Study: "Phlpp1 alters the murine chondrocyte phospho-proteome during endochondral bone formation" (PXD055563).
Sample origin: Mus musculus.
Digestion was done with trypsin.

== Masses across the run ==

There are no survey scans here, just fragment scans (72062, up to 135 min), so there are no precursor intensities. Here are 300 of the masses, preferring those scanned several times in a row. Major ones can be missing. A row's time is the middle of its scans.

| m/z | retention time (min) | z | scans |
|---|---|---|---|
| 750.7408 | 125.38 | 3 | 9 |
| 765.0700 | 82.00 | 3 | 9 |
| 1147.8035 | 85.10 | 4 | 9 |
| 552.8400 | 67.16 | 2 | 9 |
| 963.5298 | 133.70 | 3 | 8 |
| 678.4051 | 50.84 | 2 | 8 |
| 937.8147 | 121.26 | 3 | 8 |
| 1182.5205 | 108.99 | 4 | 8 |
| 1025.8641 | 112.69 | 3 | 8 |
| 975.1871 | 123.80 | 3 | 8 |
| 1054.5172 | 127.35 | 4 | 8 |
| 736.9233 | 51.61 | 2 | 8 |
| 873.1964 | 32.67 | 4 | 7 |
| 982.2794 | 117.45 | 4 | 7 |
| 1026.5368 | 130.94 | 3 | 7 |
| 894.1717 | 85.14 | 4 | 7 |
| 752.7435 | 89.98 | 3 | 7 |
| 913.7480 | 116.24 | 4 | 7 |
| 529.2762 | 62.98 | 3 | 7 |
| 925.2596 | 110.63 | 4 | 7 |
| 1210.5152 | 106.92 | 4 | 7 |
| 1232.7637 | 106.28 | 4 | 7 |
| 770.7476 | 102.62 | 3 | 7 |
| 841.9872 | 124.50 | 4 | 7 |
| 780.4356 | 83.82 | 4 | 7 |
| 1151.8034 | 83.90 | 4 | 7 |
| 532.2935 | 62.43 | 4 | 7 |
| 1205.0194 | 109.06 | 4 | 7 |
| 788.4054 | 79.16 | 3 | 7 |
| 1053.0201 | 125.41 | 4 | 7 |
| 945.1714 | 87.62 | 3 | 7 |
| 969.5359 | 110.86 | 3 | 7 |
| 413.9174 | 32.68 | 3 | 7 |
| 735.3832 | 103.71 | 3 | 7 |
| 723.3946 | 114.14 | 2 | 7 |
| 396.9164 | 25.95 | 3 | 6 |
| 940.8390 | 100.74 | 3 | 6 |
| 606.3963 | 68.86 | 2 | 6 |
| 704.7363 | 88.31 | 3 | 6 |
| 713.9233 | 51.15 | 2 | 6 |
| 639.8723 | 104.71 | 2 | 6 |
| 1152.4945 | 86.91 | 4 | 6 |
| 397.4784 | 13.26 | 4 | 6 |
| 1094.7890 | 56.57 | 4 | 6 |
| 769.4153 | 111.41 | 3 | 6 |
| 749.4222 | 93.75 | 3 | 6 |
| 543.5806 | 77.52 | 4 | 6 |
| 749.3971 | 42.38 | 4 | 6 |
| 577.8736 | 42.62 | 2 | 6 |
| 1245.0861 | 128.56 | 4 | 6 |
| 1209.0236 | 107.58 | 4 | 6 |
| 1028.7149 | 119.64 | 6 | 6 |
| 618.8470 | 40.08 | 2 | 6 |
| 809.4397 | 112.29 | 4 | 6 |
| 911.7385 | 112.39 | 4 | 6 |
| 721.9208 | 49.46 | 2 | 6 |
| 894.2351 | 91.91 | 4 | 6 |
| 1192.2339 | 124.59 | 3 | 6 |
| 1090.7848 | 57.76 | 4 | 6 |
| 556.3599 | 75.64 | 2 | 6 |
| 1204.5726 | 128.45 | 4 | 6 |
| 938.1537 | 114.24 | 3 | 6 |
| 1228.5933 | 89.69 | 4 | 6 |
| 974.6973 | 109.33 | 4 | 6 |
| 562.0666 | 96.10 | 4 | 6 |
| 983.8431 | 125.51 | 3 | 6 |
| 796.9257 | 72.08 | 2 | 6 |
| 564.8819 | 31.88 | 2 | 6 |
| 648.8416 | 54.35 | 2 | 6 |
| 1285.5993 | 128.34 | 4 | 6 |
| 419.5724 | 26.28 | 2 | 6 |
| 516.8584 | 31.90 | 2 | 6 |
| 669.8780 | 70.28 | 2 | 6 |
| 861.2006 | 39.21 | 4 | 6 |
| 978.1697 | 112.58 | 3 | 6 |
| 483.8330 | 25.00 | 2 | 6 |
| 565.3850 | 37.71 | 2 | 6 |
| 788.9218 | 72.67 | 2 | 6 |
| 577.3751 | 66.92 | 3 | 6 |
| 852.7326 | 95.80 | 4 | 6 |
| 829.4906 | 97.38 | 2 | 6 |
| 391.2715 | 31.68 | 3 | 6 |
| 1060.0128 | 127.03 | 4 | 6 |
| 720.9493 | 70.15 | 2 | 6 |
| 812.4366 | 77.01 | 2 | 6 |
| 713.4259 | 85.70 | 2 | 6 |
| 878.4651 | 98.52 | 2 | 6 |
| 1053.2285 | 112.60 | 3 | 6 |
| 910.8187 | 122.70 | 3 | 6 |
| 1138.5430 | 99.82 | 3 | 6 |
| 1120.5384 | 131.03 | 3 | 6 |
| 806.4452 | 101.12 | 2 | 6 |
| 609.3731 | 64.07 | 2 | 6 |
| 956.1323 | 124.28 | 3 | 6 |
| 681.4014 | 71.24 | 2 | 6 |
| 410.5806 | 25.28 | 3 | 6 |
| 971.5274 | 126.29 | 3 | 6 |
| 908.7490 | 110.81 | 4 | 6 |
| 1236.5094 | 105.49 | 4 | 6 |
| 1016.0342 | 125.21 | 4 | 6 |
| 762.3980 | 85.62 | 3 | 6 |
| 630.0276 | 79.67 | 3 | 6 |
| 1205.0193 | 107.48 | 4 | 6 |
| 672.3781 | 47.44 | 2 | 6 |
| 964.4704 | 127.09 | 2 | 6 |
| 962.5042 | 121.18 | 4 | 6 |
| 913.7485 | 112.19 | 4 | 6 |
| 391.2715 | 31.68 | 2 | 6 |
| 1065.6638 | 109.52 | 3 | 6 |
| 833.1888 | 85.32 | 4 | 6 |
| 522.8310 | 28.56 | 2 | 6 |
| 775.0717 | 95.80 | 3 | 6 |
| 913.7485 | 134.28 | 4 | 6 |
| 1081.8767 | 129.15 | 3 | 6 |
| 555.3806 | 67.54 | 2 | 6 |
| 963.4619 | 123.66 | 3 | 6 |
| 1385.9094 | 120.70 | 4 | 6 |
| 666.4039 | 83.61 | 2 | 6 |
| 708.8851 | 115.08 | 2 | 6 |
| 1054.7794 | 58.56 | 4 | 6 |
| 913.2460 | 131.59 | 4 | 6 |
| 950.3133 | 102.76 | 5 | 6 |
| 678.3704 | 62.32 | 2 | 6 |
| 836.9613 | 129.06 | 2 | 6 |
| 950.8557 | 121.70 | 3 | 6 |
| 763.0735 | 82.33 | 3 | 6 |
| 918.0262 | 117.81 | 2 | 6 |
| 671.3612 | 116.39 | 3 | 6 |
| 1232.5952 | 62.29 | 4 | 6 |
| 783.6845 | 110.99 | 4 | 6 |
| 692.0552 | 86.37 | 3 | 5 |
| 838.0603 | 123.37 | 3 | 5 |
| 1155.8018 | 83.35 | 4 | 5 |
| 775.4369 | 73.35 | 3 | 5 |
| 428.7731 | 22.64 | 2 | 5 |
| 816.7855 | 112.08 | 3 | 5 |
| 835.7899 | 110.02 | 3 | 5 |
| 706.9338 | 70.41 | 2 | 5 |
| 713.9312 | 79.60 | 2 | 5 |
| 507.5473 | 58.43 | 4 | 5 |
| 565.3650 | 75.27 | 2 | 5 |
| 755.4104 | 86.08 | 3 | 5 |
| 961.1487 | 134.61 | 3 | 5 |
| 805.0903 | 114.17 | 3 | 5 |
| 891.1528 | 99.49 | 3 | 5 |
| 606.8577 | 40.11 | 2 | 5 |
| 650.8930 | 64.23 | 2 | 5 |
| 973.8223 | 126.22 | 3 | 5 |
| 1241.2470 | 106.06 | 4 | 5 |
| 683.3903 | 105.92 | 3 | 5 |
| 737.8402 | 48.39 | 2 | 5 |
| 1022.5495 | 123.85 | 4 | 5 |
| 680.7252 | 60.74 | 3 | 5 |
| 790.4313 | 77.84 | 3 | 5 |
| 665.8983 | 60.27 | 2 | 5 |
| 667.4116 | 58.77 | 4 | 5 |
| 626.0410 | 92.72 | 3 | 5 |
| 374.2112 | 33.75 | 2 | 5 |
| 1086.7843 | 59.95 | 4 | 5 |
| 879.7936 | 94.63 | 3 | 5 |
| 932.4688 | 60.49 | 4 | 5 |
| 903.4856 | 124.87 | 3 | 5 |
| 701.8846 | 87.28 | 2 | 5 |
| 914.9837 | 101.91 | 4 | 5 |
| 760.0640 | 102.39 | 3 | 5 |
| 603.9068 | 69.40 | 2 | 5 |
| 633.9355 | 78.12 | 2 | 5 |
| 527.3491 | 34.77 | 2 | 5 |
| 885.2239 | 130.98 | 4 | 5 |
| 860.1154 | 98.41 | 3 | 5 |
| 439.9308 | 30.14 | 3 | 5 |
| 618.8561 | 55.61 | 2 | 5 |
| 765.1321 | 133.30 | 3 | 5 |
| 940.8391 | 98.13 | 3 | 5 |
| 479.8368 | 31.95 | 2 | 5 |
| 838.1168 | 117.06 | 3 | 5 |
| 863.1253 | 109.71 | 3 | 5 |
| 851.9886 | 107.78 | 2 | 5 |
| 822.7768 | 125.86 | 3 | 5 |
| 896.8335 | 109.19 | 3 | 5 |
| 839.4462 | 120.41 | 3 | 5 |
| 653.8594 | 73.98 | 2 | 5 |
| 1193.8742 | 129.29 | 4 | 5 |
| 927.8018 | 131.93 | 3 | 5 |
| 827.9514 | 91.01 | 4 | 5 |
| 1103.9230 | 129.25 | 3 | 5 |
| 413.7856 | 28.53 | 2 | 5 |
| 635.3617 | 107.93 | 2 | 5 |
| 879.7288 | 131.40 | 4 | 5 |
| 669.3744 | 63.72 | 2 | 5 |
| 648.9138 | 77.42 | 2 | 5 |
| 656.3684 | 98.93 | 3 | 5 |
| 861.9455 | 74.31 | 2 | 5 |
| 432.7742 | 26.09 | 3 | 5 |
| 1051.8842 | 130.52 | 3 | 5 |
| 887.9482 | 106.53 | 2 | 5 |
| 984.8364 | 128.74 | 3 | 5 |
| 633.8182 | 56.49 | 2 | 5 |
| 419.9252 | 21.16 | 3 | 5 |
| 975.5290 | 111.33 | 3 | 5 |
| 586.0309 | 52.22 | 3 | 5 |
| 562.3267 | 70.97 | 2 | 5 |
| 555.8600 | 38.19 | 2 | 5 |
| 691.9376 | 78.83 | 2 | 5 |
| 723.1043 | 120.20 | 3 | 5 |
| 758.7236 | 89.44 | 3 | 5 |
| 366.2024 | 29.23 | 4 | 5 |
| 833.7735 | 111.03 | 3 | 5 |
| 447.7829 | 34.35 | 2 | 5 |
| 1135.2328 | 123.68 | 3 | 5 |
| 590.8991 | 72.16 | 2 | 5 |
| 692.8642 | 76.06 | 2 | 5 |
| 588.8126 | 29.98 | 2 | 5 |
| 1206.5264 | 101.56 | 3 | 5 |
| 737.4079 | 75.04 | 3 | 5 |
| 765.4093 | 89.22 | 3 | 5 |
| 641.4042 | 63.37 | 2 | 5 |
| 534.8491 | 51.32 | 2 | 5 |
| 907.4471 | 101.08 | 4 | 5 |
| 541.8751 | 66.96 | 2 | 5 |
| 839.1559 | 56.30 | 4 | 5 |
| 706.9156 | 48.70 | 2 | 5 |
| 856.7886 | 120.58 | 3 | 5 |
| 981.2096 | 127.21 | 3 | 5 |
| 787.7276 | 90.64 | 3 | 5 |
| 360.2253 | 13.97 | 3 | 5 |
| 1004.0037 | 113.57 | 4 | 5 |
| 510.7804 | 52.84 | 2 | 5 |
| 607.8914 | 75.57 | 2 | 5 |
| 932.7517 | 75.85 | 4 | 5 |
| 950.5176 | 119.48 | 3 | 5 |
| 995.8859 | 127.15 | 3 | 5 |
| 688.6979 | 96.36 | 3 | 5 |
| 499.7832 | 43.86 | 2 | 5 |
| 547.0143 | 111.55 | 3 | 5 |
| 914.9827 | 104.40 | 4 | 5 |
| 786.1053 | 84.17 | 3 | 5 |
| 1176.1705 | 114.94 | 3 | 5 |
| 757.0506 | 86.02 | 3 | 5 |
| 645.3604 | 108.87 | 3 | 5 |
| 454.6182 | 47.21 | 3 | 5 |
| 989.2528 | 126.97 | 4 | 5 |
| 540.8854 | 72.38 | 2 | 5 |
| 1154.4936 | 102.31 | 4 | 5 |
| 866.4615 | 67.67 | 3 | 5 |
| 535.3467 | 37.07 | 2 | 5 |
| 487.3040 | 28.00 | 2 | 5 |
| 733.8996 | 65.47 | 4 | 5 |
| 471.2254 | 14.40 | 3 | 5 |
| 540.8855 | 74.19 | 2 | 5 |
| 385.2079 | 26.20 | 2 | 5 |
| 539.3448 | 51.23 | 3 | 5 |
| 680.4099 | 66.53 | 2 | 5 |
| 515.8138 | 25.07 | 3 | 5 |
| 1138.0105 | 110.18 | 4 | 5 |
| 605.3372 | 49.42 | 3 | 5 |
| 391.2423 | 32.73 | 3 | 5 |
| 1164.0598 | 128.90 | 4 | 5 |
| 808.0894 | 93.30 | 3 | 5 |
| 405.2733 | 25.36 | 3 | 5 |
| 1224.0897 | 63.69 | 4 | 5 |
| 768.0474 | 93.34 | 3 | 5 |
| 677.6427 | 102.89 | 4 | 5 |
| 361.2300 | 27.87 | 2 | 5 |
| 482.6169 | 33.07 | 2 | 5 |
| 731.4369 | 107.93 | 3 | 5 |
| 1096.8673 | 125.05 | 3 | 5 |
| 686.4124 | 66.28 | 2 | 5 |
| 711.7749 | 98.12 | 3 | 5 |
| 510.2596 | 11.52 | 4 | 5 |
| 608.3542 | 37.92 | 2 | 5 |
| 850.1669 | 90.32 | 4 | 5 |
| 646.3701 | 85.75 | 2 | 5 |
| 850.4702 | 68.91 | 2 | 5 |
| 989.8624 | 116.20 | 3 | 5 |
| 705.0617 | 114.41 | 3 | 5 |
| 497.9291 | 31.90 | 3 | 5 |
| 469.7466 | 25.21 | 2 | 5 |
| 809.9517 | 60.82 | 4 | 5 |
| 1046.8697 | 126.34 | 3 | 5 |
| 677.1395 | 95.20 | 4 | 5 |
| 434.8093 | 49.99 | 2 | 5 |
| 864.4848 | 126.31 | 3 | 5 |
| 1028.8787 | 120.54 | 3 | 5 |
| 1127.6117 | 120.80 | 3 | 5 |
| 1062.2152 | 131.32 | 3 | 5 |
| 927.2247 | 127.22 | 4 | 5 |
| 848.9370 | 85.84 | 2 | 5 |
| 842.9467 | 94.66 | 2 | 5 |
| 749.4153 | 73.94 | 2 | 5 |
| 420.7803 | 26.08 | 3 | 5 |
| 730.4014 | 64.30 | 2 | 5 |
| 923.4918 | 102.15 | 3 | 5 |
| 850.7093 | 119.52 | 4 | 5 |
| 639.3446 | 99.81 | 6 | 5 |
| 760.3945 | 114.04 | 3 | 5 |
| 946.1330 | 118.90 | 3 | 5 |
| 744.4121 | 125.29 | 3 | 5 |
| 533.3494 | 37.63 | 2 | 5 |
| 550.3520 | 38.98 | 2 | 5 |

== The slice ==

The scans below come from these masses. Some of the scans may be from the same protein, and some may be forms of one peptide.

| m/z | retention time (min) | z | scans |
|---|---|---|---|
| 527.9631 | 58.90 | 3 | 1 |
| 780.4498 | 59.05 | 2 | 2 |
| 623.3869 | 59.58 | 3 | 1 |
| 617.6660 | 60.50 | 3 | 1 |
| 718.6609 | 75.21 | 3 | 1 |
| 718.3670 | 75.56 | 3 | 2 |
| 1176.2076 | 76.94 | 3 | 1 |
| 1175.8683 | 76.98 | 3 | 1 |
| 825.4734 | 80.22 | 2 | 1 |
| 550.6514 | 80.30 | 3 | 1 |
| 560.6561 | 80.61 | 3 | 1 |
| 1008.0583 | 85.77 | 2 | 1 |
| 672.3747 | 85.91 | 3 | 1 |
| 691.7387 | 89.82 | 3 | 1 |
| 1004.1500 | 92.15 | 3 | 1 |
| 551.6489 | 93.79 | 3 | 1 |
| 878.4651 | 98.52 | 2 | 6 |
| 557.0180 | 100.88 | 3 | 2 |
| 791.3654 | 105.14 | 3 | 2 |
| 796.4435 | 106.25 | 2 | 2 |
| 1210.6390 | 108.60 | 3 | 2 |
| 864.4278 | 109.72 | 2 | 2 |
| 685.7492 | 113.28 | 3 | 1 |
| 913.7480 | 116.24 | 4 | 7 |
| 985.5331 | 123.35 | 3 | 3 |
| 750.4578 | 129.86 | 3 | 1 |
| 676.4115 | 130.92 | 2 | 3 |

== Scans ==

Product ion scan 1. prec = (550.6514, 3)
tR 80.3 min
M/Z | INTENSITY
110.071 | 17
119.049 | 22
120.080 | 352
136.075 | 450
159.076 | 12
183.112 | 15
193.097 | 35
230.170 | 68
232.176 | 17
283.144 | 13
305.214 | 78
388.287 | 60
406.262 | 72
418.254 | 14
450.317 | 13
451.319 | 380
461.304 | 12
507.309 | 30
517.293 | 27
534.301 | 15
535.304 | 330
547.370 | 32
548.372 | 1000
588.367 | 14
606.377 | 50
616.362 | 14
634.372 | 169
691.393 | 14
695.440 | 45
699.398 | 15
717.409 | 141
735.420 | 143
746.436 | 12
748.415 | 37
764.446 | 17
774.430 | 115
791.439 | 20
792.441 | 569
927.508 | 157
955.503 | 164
Likeliest peptide: [+304.2071]-TEVTGYFPK[+304.2071]
Chance of being right: 0.99
Peak identities: imm F (120.080), imm Y (136.075), int TG (159.076), whole tag (305.214), b1 (406.262), y1 (451.319), a2 (507.309), b2-18 (517.293), b2 (535.304), y2 (548.372), a3 (606.377), b3-18 (616.362), b3 (634.372), y3 (695.440), b4-18 (717.409), b4 (735.420), a5 (764.446), b5-18 (774.430), b5 (792.441), a6 (927.508), b6 (955.503)

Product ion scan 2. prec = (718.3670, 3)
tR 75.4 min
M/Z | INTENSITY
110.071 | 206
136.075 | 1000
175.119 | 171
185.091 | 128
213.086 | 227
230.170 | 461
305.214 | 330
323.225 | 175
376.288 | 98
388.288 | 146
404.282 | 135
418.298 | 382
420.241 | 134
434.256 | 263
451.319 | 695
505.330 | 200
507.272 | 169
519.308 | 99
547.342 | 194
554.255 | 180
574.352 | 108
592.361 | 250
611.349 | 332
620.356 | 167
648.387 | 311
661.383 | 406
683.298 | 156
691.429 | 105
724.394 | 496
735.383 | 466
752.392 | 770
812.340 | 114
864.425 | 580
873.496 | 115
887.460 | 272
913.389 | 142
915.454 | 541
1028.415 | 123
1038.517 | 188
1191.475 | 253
Likeliest peptide: [+304.2071]-LSSC[+57.0215]YLSPDTNC[+57.0215]K[+304.2071]
Chance of being right: 0.99
Peak identities: imm Y (136.075), whole tag (305.214), b1 (418.298), y1 (451.319), b2 (505.330), b3-18 (574.352), b3 (592.361), y2 (611.349), a4 (724.394), b4 (752.392), a5 (887.460), b5 (915.454), y6 (1038.517)
Likely co-fragmented peptide: [+304.2071]-DSIDEVYDTEEYSER/3 at m/z 718.66, with y1 (175.119), b2 (507.272), y4 (554.255), b3 (620.356), y5 (683.298), b4 (735.383), y6 (812.340), b5 (864.425), y7 (913.389), y8 (1028.415), y9 (1191.475)

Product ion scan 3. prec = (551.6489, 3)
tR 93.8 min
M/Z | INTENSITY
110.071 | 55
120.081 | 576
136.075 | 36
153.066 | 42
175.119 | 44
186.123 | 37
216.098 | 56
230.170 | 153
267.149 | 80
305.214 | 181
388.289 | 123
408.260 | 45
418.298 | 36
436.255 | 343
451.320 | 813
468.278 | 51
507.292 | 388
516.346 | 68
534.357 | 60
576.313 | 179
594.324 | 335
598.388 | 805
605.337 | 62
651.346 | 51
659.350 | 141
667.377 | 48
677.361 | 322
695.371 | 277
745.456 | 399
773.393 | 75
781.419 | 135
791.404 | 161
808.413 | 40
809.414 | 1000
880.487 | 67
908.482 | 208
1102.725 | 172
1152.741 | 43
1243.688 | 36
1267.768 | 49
Likeliest peptide: [+304.2071]-MASTNVFFK[+304.2071]
Chance of being right: 0.99
Peak identities: imm F (120.081), int TN (216.098), whole tag (305.214), a1 (408.260), b1 (436.255), y1 (451.320), b2 (507.292), b3-18 (576.313), b3 (594.324), y2 (598.388), a4 (667.377), b4-18 (677.361), b4 (695.371), y3 (745.456), a5 (781.419), b5-18 (791.404), b5 (809.414), a6 (880.487), b6 (908.482)

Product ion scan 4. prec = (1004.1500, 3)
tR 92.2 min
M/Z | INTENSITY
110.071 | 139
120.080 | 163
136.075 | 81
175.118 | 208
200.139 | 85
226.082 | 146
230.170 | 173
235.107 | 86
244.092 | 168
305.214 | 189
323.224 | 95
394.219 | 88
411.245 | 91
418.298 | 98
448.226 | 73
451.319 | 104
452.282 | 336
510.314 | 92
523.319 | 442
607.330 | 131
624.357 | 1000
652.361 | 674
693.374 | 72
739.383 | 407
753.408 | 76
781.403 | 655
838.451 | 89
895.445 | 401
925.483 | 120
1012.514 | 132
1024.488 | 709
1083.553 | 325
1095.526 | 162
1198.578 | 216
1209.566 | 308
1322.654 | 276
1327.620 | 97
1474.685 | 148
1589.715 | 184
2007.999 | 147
Likeliest peptide: [+304.2071]-FAEENEANLVDFEDASSVN[+0.9840]NVHVR
Chance of being right: 0.99
Peak identities: imm H (110.071), imm F (120.080), y1 (175.118), int EN-18 (226.082), int EN (244.092), whole tag (305.214), y3-17 (394.219), y3 (411.245), b1 (452.282), y4 (510.314), b2 (523.319), y5-17 (607.330), y5 (624.357), b3 (652.361), y6 (739.383), a4 (753.408), b4 (781.403), y7 (838.451), b5 (895.445), y8 (925.483), y9 (1012.514), b6 (1024.488), y10 (1083.553), b7 (1095.526), y11 (1198.578), b8 (1209.566), b9 (1322.654), y12 (1327.620), y13 (1474.685), y14 (1589.715)

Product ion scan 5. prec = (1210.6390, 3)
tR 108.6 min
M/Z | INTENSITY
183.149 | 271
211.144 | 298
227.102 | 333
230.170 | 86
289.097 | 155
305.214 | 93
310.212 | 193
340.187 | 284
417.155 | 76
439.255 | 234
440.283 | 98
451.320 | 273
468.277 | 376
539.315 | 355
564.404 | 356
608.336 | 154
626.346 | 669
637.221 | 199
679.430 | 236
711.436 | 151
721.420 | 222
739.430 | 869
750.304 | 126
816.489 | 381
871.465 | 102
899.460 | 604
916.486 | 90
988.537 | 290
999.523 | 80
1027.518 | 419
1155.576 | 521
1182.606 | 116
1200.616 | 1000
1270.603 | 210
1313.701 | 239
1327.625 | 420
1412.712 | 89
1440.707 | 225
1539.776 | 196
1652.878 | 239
Likeliest peptide: [+304.2071]-YASIC[+57.0215]QQN[+0.9840]GIVPIVEPEILPDGDHDLK[+304.2071]
Chance of being right: 0.99
Peak identities: int PI-28 (183.149), int PI (211.144), int EP (227.102), int C[+57.0215]Q (289.097), whole tag (305.214), int IVP (310.212), int PEI (340.187), int C[+57.0215]QQ (417.155), int PIVE (439.255), a1 (440.283), y1 (451.320), b1 (468.277), b2 (539.315), y2 (564.404), b3-18 (608.336), b3 (626.346), int PDGDHD (637.221), y3 (679.430), a4 (711.436), b4-18 (721.420), b4 (739.430), y4 (816.489), a5 (871.465), b5 (899.460), y6 (988.537), a6 (999.523), b6 (1027.518), b7 (1155.576), y8-18 (1182.606), y8 (1200.616), b8 (1270.603), y9 (1313.701), b9 (1327.625), a10 (1412.712), b10 (1440.707), b11 (1539.776), y12 (1652.878)

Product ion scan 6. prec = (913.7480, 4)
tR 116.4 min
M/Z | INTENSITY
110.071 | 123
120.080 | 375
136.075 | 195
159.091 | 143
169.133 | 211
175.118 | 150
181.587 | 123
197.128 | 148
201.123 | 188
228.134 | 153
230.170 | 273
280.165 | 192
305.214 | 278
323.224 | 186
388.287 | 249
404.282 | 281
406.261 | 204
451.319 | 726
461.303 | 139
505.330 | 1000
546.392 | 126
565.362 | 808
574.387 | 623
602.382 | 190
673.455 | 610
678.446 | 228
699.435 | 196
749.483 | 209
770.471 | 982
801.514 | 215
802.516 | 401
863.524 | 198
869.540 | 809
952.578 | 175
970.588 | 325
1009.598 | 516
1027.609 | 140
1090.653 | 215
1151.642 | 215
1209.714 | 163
Likeliest peptide: [+304.2071]-TVPPAVTGVTFLSGGQSEEEASINLNAINK[+304.2071]
Chance of being right: 0.90
Peak identities: imm F (120.080), int VP-28 (169.133), int VP (197.128), int VT (201.123), int IN (228.134), whole tag (305.214), b1 (406.261), y1 (451.319), b2 (505.330), y2 (565.362), a3 (574.387), b3 (602.382), y3 (678.446), b4 (699.435), y4 (749.483), b5 (770.471), y5 (863.524), b6 (869.540), b7-18 (952.578), b7 (970.588), b8-18 (1009.598), b8 (1027.609), y7 (1090.653), b10-18 (1209.714)

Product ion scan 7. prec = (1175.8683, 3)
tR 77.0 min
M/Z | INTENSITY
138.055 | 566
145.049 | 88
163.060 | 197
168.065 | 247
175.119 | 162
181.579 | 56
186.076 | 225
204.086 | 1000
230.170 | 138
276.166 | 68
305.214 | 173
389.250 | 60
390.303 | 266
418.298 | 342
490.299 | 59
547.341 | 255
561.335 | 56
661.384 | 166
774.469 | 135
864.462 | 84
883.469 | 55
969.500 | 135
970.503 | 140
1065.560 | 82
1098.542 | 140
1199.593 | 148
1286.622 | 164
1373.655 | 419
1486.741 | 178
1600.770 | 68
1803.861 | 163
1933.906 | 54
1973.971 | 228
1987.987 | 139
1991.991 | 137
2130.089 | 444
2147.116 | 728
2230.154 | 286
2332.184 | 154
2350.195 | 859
Likeliest peptide: [+304.2071]-LEN[+1378.4757]LSSTESGYTATLTR
Chance of being right: 0.90
Peak identities: HexNAc fragment (138.055), HexNAc-2H2O (168.065), y1 (175.119), HexNAc-H2O (186.076), HexNAc (204.086), y2 (276.166), whole tag (305.214), y3 (389.250), a1 (390.303), b1 (418.298), y4 (490.299), b2 (547.341), y5 (561.335), b3 (661.384), b4 (774.469), y8-18 (864.462), y9 (969.500), y9 13C (970.503), y10 (1098.542), y11 (1199.593), y12 (1286.622), y13 (1373.655), y14 (1486.741), y15 (1600.770), Y0 (2147.116), Y1 (2350.195)

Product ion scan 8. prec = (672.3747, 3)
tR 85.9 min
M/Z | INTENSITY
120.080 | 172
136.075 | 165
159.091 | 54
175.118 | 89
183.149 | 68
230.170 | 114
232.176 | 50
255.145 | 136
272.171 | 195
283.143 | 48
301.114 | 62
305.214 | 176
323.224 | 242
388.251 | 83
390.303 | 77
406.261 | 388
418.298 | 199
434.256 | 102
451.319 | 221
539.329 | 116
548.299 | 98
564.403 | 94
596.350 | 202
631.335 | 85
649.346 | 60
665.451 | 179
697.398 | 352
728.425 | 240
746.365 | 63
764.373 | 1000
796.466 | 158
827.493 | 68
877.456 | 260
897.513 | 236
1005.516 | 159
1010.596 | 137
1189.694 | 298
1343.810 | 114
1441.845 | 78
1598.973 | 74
Likeliest peptide: [+304.2071]-ENTDIQLTVTGPGIPR
Chance of being right: 0.99
Peak identities: y1 (175.118), y2-17 (255.145), y2 (272.171), whole tag (305.214), a1 (406.261), b1 (434.256), y5 (539.329), b2 (548.299), y6 (596.350), b3-18 (631.335), b3 (649.346), y7 (697.398), b4-18 (746.365), b4 (764.373), y8 (796.466), b5 (877.456), y9 (897.513), b6 (1005.516), y10 (1010.596)

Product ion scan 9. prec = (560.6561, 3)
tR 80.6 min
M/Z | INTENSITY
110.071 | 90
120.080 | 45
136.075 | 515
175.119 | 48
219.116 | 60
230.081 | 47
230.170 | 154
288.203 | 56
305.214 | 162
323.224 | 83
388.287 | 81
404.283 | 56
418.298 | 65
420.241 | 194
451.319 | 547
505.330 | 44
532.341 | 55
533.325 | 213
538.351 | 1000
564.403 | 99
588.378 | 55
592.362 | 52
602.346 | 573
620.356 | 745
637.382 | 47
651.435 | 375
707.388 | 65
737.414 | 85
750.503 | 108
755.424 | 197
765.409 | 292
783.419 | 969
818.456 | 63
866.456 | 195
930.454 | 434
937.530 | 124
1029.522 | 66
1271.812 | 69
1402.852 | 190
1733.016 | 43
Likeliest peptide: [+304.2071]-DLSYM[+15.9949]VISK[+304.2071]
Chance of being right: 0.99
Peak identities: imm Y (136.075), whole tag (305.214), b1 (420.241), y1 (451.319), a2 (505.330), b2 (533.325), y2 (538.351), a3 (592.362), b3-18 (602.346), b3 (620.356), y3 (651.435), y4 (750.503), a4 (755.424), b4-18 (765.409), b4 (783.419), b5-64 (866.456), b5 (930.454), b6 (1029.522)

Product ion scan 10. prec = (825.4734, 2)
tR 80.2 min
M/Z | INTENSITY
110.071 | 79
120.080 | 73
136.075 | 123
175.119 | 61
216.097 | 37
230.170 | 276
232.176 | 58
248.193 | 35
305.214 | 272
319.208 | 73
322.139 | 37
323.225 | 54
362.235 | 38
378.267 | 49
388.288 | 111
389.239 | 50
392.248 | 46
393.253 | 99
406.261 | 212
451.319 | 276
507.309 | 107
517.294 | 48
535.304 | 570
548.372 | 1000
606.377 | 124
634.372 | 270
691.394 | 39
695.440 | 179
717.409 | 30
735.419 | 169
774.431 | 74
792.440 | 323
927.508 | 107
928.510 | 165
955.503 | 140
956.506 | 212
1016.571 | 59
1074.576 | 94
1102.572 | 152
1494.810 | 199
Same neutral mass as scan 1, in a different charge state and at about the same time. Shared peaks include that scan's b2, b3, b4, b5, b6, y1, y2 and y3.
Likeliest peptide: [+304.2071]-TEVTGYFPK[+304.2071]
Chance of being right: 0.99
Peak identities: imm F (120.080), imm Y (136.075), whole tag (305.214), int TGY (322.139), a1 (378.267), b1 (406.261), y1 (451.319), a2 (507.309), b2-18 (517.294), b2 (535.304), y2 (548.372), a3 (606.377), b3 (634.372), y3 (695.440), b4-18 (717.409), b4 (735.419), b5-18 (774.431), b5 (792.440), a6 (927.508), b6 (955.503), y6 (1016.571), a7 (1074.576), b7 (1102.572)

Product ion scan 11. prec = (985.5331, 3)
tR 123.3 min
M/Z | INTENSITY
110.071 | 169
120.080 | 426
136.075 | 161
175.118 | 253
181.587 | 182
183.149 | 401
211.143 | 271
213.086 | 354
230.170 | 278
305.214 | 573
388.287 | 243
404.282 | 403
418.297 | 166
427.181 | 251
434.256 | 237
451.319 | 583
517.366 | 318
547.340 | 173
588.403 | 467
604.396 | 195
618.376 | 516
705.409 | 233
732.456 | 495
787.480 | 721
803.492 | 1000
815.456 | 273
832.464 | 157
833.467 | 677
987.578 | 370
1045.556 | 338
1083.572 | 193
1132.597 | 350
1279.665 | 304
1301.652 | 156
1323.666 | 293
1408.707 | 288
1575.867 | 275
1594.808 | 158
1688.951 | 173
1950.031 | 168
Likeliest peptide: [+304.2071]-VLSQAPSPLYSVEFSEEPFGVIVR
Chance of being right: 0.99
Peak identities: imm F (120.080), imm Y (136.075), y1 (175.118), int PL-28 (183.149), int PL (211.143), whole tag (305.214), b1 (404.282), b2 (517.366), b3 (604.396), b4 (732.456), y7 (787.480), b5 (803.492), b7 (987.578), y9 (1045.556), y10 (1132.597), y11 (1279.665), y12 (1408.707), y14 (1594.808)

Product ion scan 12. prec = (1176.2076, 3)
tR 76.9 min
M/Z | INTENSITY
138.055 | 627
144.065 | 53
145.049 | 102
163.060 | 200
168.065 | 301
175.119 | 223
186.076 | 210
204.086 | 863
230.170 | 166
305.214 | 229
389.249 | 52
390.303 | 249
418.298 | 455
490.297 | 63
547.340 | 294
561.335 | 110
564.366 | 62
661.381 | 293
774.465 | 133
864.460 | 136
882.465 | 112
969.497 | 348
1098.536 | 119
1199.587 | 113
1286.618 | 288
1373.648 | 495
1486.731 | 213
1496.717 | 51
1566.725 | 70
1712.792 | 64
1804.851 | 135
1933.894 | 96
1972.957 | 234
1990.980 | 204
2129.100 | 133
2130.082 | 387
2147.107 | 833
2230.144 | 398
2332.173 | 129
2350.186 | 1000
Likeliest peptide: [+304.2071]-LEN[+1378.4757]LSSTESGYTATLTR picked at isotope +1
Chance of being right: 0.90
Peak identities: HexNAc fragment (138.055), HexNAc fragment (144.065), HexNAc-2H2O (168.065), y1 (175.119), HexNAc-H2O (186.076), HexNAc (204.086), whole tag (305.214), y3 (389.249), a1 (390.303), b1 (418.298), y4 (490.297), b2 (547.340), y5 (561.335), b3 (661.381), b4 (774.465), y8-18 (864.460), y8 (882.465), y9 (969.497), y10 (1098.536), y11 (1199.587), y12 (1286.618), y13 (1373.648), y14 (1486.731), y16-17 (1712.792), Y0 (2147.107), Y1 (2350.186)

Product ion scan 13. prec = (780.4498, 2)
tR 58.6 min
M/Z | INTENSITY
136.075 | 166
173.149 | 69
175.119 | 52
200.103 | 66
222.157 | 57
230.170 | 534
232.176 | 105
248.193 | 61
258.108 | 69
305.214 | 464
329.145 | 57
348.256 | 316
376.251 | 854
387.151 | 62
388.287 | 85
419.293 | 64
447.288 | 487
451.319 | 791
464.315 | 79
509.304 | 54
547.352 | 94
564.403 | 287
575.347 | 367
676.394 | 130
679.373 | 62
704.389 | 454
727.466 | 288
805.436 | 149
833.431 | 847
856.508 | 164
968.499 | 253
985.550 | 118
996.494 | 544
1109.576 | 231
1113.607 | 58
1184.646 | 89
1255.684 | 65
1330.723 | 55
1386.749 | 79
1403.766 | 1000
Likeliest peptide: [+304.2071]-AAQEEYIK[+304.2071]
Chance of being right: 0.99
Peak identities: imm Y (136.075), int AQ (200.103), int QE (258.108), whole tag (305.214), int AQE (329.145), a1 (348.256), b1 (376.251), int QEE (387.151), a2 (419.293), b2 (447.288), y1 (451.319), a3 (547.352), y2 (564.403), b3 (575.347), a4 (676.394), b4 (704.389), y3 (727.466), a5 (805.436), b5 (833.431), y4 (856.508), a6 (968.499), y5 (985.550), b6 (996.494), b7 (1109.576), y6 (1113.607), y7 (1184.646)

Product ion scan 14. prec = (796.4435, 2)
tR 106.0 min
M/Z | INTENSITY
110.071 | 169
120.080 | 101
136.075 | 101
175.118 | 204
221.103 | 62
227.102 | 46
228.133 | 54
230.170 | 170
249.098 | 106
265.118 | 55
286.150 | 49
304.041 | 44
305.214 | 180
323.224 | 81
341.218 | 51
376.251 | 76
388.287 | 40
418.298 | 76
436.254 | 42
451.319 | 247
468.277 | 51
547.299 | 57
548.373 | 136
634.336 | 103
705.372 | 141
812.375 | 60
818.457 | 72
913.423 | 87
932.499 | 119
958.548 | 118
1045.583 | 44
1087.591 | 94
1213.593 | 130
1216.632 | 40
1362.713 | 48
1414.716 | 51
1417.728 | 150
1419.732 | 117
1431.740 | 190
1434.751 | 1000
Likeliest peptide: [+304.2071]-AEEALNLLMQR
Chance of being right: 0.99
Peak identities: y1 (175.118), y2-17 (286.150), whole tag (305.214), int LNL (341.218), b1 (376.251), y4 (547.299), b3 (634.336), b4 (705.372), b5 (818.457), b6 (932.499), y8 (958.548), b7 (1045.583), y9 (1087.591), y10 (1216.632)

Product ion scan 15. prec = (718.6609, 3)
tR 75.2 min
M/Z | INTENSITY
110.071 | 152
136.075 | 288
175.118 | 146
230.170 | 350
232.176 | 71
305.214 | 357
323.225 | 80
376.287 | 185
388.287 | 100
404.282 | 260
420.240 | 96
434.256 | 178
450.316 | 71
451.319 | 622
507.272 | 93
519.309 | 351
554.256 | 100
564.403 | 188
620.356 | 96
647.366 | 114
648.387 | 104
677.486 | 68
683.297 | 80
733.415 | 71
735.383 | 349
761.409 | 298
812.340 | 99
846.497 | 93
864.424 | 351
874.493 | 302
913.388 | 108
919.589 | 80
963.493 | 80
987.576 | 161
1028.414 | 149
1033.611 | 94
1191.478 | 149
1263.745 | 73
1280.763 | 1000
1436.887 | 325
Likeliest peptide: [+304.2071]-DSIDEVYDTEEYSER
Chance of being right: 0.99
Peak identities: imm Y (136.075), y1 (175.118), whole tag (305.214), b1 (420.240), b2 (507.272), y4 (554.256), b3 (620.356), y5 (683.297), b4 (735.383), y6 (812.340), b5 (864.424), y7 (913.388), b6 (963.493), y8 (1028.414), y9 (1191.478)
Likely co-fragmented peptide: [+304.2071]-VDQNLLK[+304.2071]/2 at m/z 719.45, with y1 (451.319), b2 (519.309), y2 (564.403), b3 (647.366), y3 (677.486), b4 (761.409), b5 (874.493), y5 (919.589), b6 (987.576)

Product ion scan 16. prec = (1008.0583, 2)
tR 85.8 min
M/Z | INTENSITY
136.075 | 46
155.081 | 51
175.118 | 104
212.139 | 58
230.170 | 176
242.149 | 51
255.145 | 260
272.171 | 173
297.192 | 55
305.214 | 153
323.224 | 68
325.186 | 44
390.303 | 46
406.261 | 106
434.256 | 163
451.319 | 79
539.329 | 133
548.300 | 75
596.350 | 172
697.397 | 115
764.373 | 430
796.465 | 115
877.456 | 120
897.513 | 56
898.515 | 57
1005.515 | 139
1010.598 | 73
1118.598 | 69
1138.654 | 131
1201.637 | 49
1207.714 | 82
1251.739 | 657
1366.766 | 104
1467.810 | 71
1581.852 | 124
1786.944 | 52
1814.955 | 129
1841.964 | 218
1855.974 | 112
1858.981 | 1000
The same neutral mass as scan 8, at another charge and at about the same time. Recurring here: that scan's y1, y2, y5, y6, y7, y8, y9 and y10.
Likeliest peptide: [+304.2071]-ENTDIQLTVTGPGIPR
Chance of being right: 0.99
Peak identities: int GP (155.081), y1 (175.118), int IQ (242.149), y2-17 (255.145), y2 (272.171), whole tag (305.214), int GPGI (325.186), a1 (406.261), b1 (434.256), y5 (539.329), b2 (548.300), y6 (596.350), y7 (697.397), b4 (764.373), y8 (796.465), b5 (877.456), y9 (897.513), y9 13C (898.515), b6 (1005.515), y10 (1010.598), b7 (1118.598), y11 (1138.654), b8-18 (1201.637), y12 (1251.739), y13 (1366.766), y14 (1467.810), y15 (1581.852)

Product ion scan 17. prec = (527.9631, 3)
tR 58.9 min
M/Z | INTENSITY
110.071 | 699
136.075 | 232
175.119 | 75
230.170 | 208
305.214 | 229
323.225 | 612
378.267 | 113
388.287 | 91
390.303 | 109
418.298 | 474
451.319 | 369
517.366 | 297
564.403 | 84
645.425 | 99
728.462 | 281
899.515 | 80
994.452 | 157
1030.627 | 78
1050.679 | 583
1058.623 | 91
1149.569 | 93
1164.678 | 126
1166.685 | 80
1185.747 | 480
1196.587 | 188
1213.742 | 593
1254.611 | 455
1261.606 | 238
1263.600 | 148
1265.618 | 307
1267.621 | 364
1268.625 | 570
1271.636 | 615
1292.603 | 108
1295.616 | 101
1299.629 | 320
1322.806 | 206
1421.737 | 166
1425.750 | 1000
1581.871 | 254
Likeliest peptide: not identified

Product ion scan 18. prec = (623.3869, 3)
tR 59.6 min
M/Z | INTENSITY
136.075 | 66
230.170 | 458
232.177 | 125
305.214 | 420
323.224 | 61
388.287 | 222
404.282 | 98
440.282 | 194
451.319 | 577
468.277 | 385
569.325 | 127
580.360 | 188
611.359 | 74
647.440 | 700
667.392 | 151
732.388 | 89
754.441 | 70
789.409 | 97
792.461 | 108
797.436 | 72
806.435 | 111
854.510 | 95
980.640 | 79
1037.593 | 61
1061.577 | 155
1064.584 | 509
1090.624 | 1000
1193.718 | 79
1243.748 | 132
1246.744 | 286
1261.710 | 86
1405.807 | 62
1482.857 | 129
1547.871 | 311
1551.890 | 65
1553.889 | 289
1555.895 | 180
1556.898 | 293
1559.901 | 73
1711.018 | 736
Likeliest peptide: [+304.2071]-YTYGK[+304.2071]PVK[+304.2071]
Chance of being right: 0.99
Peak identities: imm Y (136.075), whole tag (305.214), a1 (440.282), y1 (451.319), b1 (468.277), b2 (569.325), b5^2+ (611.359), y3 (647.440), b3 (732.388), int TYGK[+304.2071] (754.441), b4 (789.409)

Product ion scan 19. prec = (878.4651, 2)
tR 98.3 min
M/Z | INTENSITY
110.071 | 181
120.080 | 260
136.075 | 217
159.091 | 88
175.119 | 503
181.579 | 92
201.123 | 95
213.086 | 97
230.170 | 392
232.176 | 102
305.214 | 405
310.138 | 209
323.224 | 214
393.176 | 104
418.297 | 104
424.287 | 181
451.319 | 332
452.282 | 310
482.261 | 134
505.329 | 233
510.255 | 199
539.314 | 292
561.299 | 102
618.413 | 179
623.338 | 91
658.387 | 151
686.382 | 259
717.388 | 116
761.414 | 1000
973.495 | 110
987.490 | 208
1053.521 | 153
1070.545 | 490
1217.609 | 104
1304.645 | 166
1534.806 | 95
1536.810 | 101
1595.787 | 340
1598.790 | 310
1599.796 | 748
Likeliest peptide: [+304.2071]-FSFPPDTVIGSER
Chance of being right: 0.99
Peak identities: imm F (120.080), y1 (175.119), int TV (201.123), int PD (213.086), whole tag (305.214), int PPD (310.138), a1 (424.287), b1 (452.282), int PPDTV (510.255), b2 (539.314), y5 (561.299), int PPDTVI (623.338), a3 (658.387), b3 (686.382), y7 (761.414), y9 (973.495), y10-17 (1053.521), y10 (1070.545), y11 (1217.609), y12 (1304.645)

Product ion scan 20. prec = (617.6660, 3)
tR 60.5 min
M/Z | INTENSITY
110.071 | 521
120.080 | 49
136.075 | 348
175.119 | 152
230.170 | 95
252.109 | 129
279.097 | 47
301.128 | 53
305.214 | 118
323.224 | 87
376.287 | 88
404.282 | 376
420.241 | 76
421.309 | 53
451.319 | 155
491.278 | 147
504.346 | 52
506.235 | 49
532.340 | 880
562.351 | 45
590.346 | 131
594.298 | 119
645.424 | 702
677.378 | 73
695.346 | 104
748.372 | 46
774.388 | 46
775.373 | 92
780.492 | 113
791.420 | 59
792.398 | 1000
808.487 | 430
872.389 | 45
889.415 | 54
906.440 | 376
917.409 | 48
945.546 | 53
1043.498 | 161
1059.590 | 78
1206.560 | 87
Likeliest peptide: [+304.2071]-VQIYHNPTANSFR
Chance of being right: 0.99
Peak identities: imm H (110.071), imm F (120.080), imm Y (136.075), y1 (175.119), int HN (252.109), int YH (301.128), whole tag (305.214), a1 (376.287), b1 (404.282), a2 (504.346), y4-17 (506.235), b2 (532.340), y5 (594.298), b3 (645.424), y6 (695.346), y7-18 (774.388), y7-17 (775.373), a4 (780.492), y7 (792.398), b4 (808.487), y8-17 (889.415), y8 (906.440), b5 (945.546), y9 (1043.498), b6 (1059.590), y10 (1206.560)

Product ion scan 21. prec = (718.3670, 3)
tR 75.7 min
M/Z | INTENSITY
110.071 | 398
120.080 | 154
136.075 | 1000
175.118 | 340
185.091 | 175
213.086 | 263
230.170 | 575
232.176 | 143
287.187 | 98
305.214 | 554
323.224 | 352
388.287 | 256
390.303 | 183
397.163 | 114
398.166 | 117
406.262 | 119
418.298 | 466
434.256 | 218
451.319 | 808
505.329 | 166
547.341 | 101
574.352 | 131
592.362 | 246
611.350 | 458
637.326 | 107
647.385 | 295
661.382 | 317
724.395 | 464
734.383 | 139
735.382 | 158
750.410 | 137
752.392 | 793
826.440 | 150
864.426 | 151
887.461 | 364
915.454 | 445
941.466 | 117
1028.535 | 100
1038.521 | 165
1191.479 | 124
Same precursor as scan 2 and at about the same time. The peaks in common include scan 2's b1, b2, b3, b4, b5, y1, y2 and y6.
Likeliest peptide: [+304.2071]-LSSC[+57.0215]YLSPDTNC[+57.0215]K[+304.2071]
Chance of being right: 0.99
Peak identities: imm Y (136.075), int SP (185.091), int PD (213.086), whole tag (305.214), a1 (390.303), b1 (418.298), y1 (451.319), b2 (505.329), b3-18 (574.352), b3 (592.362), y2 (611.350), a4 (724.395), b4-18 (734.383), b4 (752.392), y4 (826.440), a5 (887.461), b5 (915.454), y5 (941.466), b6 (1028.535), y6 (1038.521)

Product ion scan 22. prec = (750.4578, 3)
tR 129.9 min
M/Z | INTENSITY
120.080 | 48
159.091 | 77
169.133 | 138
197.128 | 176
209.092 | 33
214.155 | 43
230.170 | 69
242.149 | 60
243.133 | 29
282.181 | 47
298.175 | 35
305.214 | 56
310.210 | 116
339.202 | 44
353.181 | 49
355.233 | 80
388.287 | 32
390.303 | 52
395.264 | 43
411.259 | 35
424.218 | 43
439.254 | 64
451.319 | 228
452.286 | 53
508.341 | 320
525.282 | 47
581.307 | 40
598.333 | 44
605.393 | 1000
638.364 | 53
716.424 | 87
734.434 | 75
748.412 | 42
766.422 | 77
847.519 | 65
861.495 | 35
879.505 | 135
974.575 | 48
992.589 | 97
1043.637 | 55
Likeliest peptide: QLLWGPALLITPVLEPGK[+304.2071]
Chance of being right: 0.99
Peak identities: imm W (159.091), int PV-28 (169.133), int PV (197.128), a2 (214.155), b2 (242.149), int LE (243.133), int PAL (282.181), int TPV (298.175), whole tag (305.214), int PVL (310.210), int GPAL (339.202), b3 (355.233), int PALL (395.264), int ITPV (411.259), int PVLE (439.254), y1 (451.319), y2 (508.341), b5-17 (581.307), b5 (598.333), y3 (605.393), y4-18 (716.424), y4 (734.434), b7-18 (748.412), b7 (766.422), y5 (847.519), b8-18 (861.495), b8 (879.505), b9-18 (974.575), b9 (992.589), y7 (1043.637)

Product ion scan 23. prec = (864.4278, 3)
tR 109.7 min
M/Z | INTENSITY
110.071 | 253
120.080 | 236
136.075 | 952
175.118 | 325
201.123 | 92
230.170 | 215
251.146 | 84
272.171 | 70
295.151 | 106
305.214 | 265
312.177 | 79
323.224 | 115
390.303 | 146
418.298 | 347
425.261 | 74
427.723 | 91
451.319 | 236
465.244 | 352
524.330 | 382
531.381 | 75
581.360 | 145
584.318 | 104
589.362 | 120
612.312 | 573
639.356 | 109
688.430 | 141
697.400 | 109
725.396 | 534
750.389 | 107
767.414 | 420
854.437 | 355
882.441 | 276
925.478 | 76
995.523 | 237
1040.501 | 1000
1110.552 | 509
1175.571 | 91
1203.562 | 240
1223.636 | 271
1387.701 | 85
Likeliest peptide: [+304.2071]-C[+57.0215]FLEADYYIDIDQDVLHR picked at isotope +2
Chance of being right: 0.99
Peak identities: imm H (110.071), imm F (120.080), imm Y (136.075), y1 (175.118), y2-17 (295.151), whole tag (305.214), y2 (312.177), y3 (425.261), b1 (465.244), y4 (524.330), a2 (584.318), b2 (612.312), y5 (639.356), a3 (697.400), b3 (725.396), y6-17 (750.389), y6 (767.414), b4 (854.437), y7 (882.441), b5 (925.478), y8 (995.523), b6 (1040.501), y9 (1110.552), a7 (1175.571), b7 (1203.562), y10 (1223.636)

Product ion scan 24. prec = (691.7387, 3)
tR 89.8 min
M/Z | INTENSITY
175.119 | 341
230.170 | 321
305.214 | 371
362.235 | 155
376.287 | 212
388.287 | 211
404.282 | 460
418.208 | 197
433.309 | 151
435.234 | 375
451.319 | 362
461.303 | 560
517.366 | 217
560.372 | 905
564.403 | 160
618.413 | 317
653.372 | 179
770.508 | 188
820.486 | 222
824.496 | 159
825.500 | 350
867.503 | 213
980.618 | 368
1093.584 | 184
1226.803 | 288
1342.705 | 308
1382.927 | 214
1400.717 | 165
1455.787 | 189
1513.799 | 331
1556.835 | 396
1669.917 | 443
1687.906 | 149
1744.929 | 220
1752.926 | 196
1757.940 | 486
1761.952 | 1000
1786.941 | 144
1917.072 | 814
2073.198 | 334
Likeliest peptide: [+304.2071]-VLTLC[+57.0215]SDLK[+304.2071]PYR
Chance of being right: 0.99
Peak identities: y1 (175.119), whole tag (305.214), a1 (376.287), b1 (404.282), y3-17 (418.208), y3 (435.234), b2 (517.366), b3 (618.413), y5 (980.618), b7 (1093.584), y8 (1342.705), y9 (1455.787), y10 (1556.835), y11 (1669.917), p (2073.198)

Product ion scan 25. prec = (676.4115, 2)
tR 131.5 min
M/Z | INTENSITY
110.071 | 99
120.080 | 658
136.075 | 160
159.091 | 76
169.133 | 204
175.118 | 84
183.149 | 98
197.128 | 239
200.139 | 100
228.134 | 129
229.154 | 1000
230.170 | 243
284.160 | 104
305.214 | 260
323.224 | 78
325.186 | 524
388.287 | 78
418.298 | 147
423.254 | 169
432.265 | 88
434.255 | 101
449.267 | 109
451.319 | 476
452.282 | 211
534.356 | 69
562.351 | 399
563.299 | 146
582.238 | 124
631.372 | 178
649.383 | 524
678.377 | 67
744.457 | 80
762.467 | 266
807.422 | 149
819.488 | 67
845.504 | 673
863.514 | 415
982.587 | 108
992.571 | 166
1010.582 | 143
Likeliest peptide: [+304.2071]-GSLSLTFLPL
Chance of being right: 0.99
Peak identities: imm F (120.080), y2 (229.154), whole tag (305.214), b2 (449.267), a3 (534.356), b3 (562.351), b4-18 (631.372), b4 (649.383), b5-18 (744.457), b5 (762.467), b6-18 (845.504), b6 (863.514), a7 (982.587), b7-18 (992.571), b7 (1010.582)

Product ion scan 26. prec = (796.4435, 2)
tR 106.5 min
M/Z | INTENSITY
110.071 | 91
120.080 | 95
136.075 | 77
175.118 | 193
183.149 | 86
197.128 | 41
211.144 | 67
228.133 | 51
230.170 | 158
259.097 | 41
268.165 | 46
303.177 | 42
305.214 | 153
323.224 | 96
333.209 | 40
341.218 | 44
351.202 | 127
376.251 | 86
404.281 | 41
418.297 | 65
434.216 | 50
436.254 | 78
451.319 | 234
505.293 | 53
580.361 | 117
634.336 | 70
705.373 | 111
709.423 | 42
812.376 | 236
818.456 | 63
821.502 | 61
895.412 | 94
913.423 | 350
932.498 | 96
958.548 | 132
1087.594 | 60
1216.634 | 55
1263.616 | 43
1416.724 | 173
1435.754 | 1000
The same precursor as scan 14. Recurring here: scan 14's b3, b4, b5, b6, y1, y8, y9 and y10.
Likeliest peptide: [+304.2071]-AEEALNLLMQR
Chance of being right: 0.99
Peak identities: y1 (175.118), y2 (303.177), whole tag (305.214), int LNL (341.218), b1 (376.251), y3 (434.216), b2 (505.293), b3 (634.336), b4 (705.373), b5 (818.456), b6 (932.498), y8 (958.548), y9 (1087.594), y10 (1216.634)

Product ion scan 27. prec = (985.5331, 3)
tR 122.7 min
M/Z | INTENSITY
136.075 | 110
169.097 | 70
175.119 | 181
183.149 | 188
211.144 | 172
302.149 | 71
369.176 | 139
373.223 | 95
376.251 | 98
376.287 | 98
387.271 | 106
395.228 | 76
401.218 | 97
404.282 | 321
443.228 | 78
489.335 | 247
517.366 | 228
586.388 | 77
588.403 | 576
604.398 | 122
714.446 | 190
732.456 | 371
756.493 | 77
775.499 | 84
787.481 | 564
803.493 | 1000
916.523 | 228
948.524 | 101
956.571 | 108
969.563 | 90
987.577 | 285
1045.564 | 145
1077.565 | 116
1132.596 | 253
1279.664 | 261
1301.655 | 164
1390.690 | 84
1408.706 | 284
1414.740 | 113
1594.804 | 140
The same precursor as scan 11. Shared peaks include scan 11's b7, y1, y7, y9, y10, y11, y12 and y14.
Likeliest peptide: [+304.2071]-VLSQAPSPLYSVEFSEEPFGVIVR
Chance of being right: 0.99
Peak identities: imm Y (136.075), int AP (169.097), y1 (175.119), int PL-28 (183.149), int PL (211.144), int PFG (302.149), a1 (376.287), y3 (387.271), int PSPL (395.228), int PFGV (401.218), b1 (404.282), b2 (517.366), b3-18 (586.388), b3 (604.398), b4-18 (714.446), b4 (732.456), a5 (775.499), y7 (787.481), b5 (803.493), y8 (916.523), b7-18 (969.563), b7 (987.577), y9 (1045.564), y10 (1132.596), y11 (1279.664), y12-18 (1390.690), y12 (1408.706), y14 (1594.804)
Likely co-fragmented peptide: [+304.2071]-ALVPAAELLDSGVISHELYQQLQR/3 at m/z 985.55, with b2 (489.335), b3 (588.403), b5 (756.493), y7 (948.524), b7 (956.571), y8 (1077.565), y10 (1301.655), y11 (1414.740)

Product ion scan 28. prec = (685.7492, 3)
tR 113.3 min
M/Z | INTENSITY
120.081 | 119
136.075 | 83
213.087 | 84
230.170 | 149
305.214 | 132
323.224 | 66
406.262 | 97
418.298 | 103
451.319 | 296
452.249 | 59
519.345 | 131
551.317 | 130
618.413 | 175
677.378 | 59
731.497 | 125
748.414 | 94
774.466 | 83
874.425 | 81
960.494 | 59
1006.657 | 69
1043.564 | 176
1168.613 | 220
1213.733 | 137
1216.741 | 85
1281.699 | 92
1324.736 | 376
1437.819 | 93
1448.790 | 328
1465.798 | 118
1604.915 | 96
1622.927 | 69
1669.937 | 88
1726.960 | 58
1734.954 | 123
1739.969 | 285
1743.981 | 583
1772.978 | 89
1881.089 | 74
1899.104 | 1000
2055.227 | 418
Likeliest peptide: [+304.2071]-TLVLPALPLSSADK[+304.2071] with a sodium ion in place of a proton (+21.982 Da); the site is not settled
Chance of being right: 0.40
Other candidates: another sequence or form (confidence 0.60)
Peak identities: whole tag (305.214), b1 (406.262), y1 (451.319), b2 (519.345), b3 (618.413), b4 (731.497), y7 (1043.564), y10 (1324.736), y11 (1437.819), b13 (1604.915), p (2055.227)

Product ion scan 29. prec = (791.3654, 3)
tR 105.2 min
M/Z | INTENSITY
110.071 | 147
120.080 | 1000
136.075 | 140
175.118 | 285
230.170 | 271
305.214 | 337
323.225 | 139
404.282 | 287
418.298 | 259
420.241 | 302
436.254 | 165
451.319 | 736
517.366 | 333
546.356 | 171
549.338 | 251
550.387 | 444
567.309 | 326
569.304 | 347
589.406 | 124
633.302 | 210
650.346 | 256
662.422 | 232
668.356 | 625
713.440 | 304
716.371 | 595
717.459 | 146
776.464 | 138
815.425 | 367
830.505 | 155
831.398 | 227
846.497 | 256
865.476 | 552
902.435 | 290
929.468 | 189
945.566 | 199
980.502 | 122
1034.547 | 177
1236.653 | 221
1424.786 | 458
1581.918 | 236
Likeliest peptide: [+304.2071]-DFTFNQDSFADFPDM[+15.9949]VR
Chance of being right: 0.90
Peak identities: imm F (120.080), y1 (175.118), whole tag (305.214), b1 (420.241), b2 (567.309), y5-64 (569.304), y5 (633.302), b3-18 (650.346), b3 (668.356), y6-64 (716.371), b4 (815.425), y7-64 (831.398), y8-64 (902.435), b5 (929.468)

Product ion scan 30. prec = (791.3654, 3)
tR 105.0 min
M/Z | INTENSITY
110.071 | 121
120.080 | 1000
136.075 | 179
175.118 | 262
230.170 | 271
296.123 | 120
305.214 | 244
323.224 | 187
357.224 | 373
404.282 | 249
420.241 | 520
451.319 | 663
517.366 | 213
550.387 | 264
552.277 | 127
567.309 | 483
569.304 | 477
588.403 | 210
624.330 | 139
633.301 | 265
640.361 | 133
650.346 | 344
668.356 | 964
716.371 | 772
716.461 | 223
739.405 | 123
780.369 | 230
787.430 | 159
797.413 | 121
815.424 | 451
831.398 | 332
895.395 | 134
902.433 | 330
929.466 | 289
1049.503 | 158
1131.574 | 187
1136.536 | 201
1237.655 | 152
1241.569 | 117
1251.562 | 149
Same precursor as scan 29 and at about the same time. The peaks in common include scan 29's b1, b2, b3, b4, b5, y1 and y5.
Likeliest peptide: [+304.2071]-DFTFNQDSFADFPDM[+15.9949]VR
Chance of being right: 0.99
Peak identities: imm F (120.080), y1 (175.118), whole tag (305.214), y3-64 (357.224), b1 (420.241), b2 (567.309), y5-64 (569.304), y5 (633.301), a3 (640.361), b3-18 (650.346), b3 (668.356), y6-64 (716.371), y6 (780.369), a4 (787.430), b4-18 (797.413), b4 (815.424), y7-64 (831.398), y7 (895.395), y8-64 (902.433), b5 (929.466), y9-64 (1049.503), y10-64 (1136.536), b8-18 (1241.569), y11-64 (1251.562)

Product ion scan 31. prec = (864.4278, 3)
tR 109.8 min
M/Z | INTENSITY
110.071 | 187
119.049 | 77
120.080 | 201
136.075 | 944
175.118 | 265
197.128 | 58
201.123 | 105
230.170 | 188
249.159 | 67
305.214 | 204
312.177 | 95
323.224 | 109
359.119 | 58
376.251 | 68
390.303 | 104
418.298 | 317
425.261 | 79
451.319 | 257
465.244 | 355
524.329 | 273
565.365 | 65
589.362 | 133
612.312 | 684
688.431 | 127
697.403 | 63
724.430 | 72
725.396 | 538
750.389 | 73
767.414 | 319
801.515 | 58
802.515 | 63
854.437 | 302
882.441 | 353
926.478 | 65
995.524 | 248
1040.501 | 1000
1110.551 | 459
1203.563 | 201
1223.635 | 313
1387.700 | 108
Likeliest peptide: [+304.2071]-C[+57.0215]FLEADYYIDIDQDVLHR picked at isotope +2
Chance of being right: 0.99
Peak identities: imm H (110.071), imm F (120.080), imm Y (136.075), y1 (175.118), whole tag (305.214), y2 (312.177), int DQD (359.119), y3 (425.261), b1 (465.244), y4 (524.329), b2 (612.312), a3 (697.403), b3 (725.396), y6-17 (750.389), y6 (767.414), b4 (854.437), y7 (882.441), y8 (995.524), b6 (1040.501), y9 (1110.551), b7 (1203.563), y10 (1223.635)

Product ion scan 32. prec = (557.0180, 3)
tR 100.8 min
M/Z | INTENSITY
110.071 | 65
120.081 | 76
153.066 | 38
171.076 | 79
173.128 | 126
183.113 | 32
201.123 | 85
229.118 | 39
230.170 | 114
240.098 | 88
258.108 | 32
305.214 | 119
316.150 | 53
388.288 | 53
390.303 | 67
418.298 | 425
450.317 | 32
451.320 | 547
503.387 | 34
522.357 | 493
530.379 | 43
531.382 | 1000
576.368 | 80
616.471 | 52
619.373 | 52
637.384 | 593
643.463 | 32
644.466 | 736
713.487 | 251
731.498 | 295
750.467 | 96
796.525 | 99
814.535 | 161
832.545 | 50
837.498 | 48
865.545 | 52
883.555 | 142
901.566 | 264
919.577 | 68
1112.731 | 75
Likeliest peptide: [+304.2071]-LLLSTSLDAK[+304.2071]
Chance of being right: 0.99
Peak identities: int LS-28 (173.128), int LS-18 (183.113), int LS (201.123), int LD (229.118), whole tag (305.214), int SLD (316.150), a1 (390.303), b1 (418.298), y1 (451.320), a2 (503.387), y2 (522.357), b2 (531.382), a3 (616.471), y3-18 (619.373), y3 (637.384), b3 (644.466), b4-18 (713.487), b4 (731.498), y4 (750.467), b5-18 (814.535), b5 (832.545), y5 (837.498), b6-18 (901.566), b6 (919.577)

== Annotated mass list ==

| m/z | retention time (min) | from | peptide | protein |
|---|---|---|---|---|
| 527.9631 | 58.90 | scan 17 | not assigned | - |
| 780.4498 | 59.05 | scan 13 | [+304.2071]-AAQEEYIK[+304.2071] | Aldoa |
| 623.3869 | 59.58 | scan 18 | [+304.2071]-YTYGK[+304.2071]PVK[+304.2071] | Cd109 |
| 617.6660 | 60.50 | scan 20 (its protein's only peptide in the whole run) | [+304.2071]-VQIYHNPTANSFR | Vasp (rests on one peptide) |
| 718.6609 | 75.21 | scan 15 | [+304.2071]-DSIDEVYDTEEYSER | Cd109 |
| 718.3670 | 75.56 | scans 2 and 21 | [+304.2071]-LSSC[+57.0215]YLSPDTNC[+57.0215]K[+304.2071] | Cd109 |
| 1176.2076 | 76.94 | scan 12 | [+304.2071]-LEN[+1378.4757]LSSTESGYTATLTR picked at isotope +1 | Gaa |
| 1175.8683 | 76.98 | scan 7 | [+304.2071]-LEN[+1378.4757]LSSTESGYTATLTR | Gaa |
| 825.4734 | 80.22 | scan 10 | [+304.2071]-TEVTGYFPK[+304.2071] | Gaa |
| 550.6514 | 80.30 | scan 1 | [+304.2071]-TEVTGYFPK[+304.2071] | Gaa |
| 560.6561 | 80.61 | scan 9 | [+304.2071]-DLSYM[+15.9949]VISK[+304.2071] | Cd109 |
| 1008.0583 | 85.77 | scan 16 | [+304.2071]-ENTDIQLTVTGPGIPR | Cd109 |
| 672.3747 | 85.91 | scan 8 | [+304.2071]-ENTDIQLTVTGPGIPR | Cd109 |
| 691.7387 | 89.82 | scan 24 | [+304.2071]-VLTLC[+57.0215]SDLK[+304.2071]PYR | Cd109 |
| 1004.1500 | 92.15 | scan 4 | [+304.2071]-FAEENEANLVDFEDASSVN[+0.9840]NVHVR | Cd109 |
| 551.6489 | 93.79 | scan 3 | [+304.2071]-MASTNVFFK[+304.2071] | Cd109 |
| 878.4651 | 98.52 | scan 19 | [+304.2071]-FSFPPDTVIGSER | Cd109 |
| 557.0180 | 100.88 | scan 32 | [+304.2071]-LLLSTSLDAK[+304.2071] | Ints3 |
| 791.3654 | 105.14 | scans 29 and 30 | [+304.2071]-DFTFNQDSFADFPDM[+15.9949]VR | Gaa |
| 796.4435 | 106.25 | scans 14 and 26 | [+304.2071]-AEEALNLLMQR | Cd109 |
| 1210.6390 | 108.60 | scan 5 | [+304.2071]-YASIC[+57.0215]QQN[+0.9840]GIVPIVEPEILPDGDHDLK[+304.2071] | Aldoa (or a close relative) |
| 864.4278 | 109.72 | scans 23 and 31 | [+304.2071]-C[+57.0215]FLEADYYIDIDQDVLHR picked at isotope +2 | Cd109 |
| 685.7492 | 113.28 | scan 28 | [+304.2071]-TLVLPALPLSSADK[+304.2071], carrying a sodium ion in place of a proton (+21.982 Da) at an undetermined site (only a guess) | Cd109, if the peptide is right |
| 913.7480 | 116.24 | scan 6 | [+304.2071]-TVPPAVTGVTFLSGGQSEEEASINLNAINK[+304.2071] | Aldoa |
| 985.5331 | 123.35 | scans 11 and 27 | [+304.2071]-VLSQAPSPLYSVEFSEEPFGVIVR | Gaa |
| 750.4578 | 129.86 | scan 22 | QLLWGPALLITPVLEPGK[+304.2071] | Gaa |
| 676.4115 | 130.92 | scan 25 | [+304.2071]-GSLSLTFLPL | Cd109 |

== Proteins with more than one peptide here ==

- Scans 1, 7, 10, 11, 12, 22, 27, 29 and 30: 5 peptides of Lysosomal alpha-glucosidase (Gaa, P70699). These scans cover residues 138-154, 200-223, 413-429 and 743-769 of its 953 residues.
- Scans 2, 3, 4, 8, 9, 14, 15, 16, 18, 19, 21, 23, 24, 25, 26 and 31: 12 peptides of CD109 antigen (Cd109, Q8R422). These scans cover residues 149-160, 253-270, 342-350, 497-505, 651-689, 884-896, 997-1014, 1106-1116, 1202-1217 and 1401-1413 of its 1442 residues. Scan 28 may belong here too.
- Scans 5, 6 and 13: 3 peptides of Fructose-bisphosphate aldolase A (Aldoa, P05064). These scans cover residues 174-200, 260-289 and 323-330 of its 364 residues. 1 of the peptides could also come from a close relative.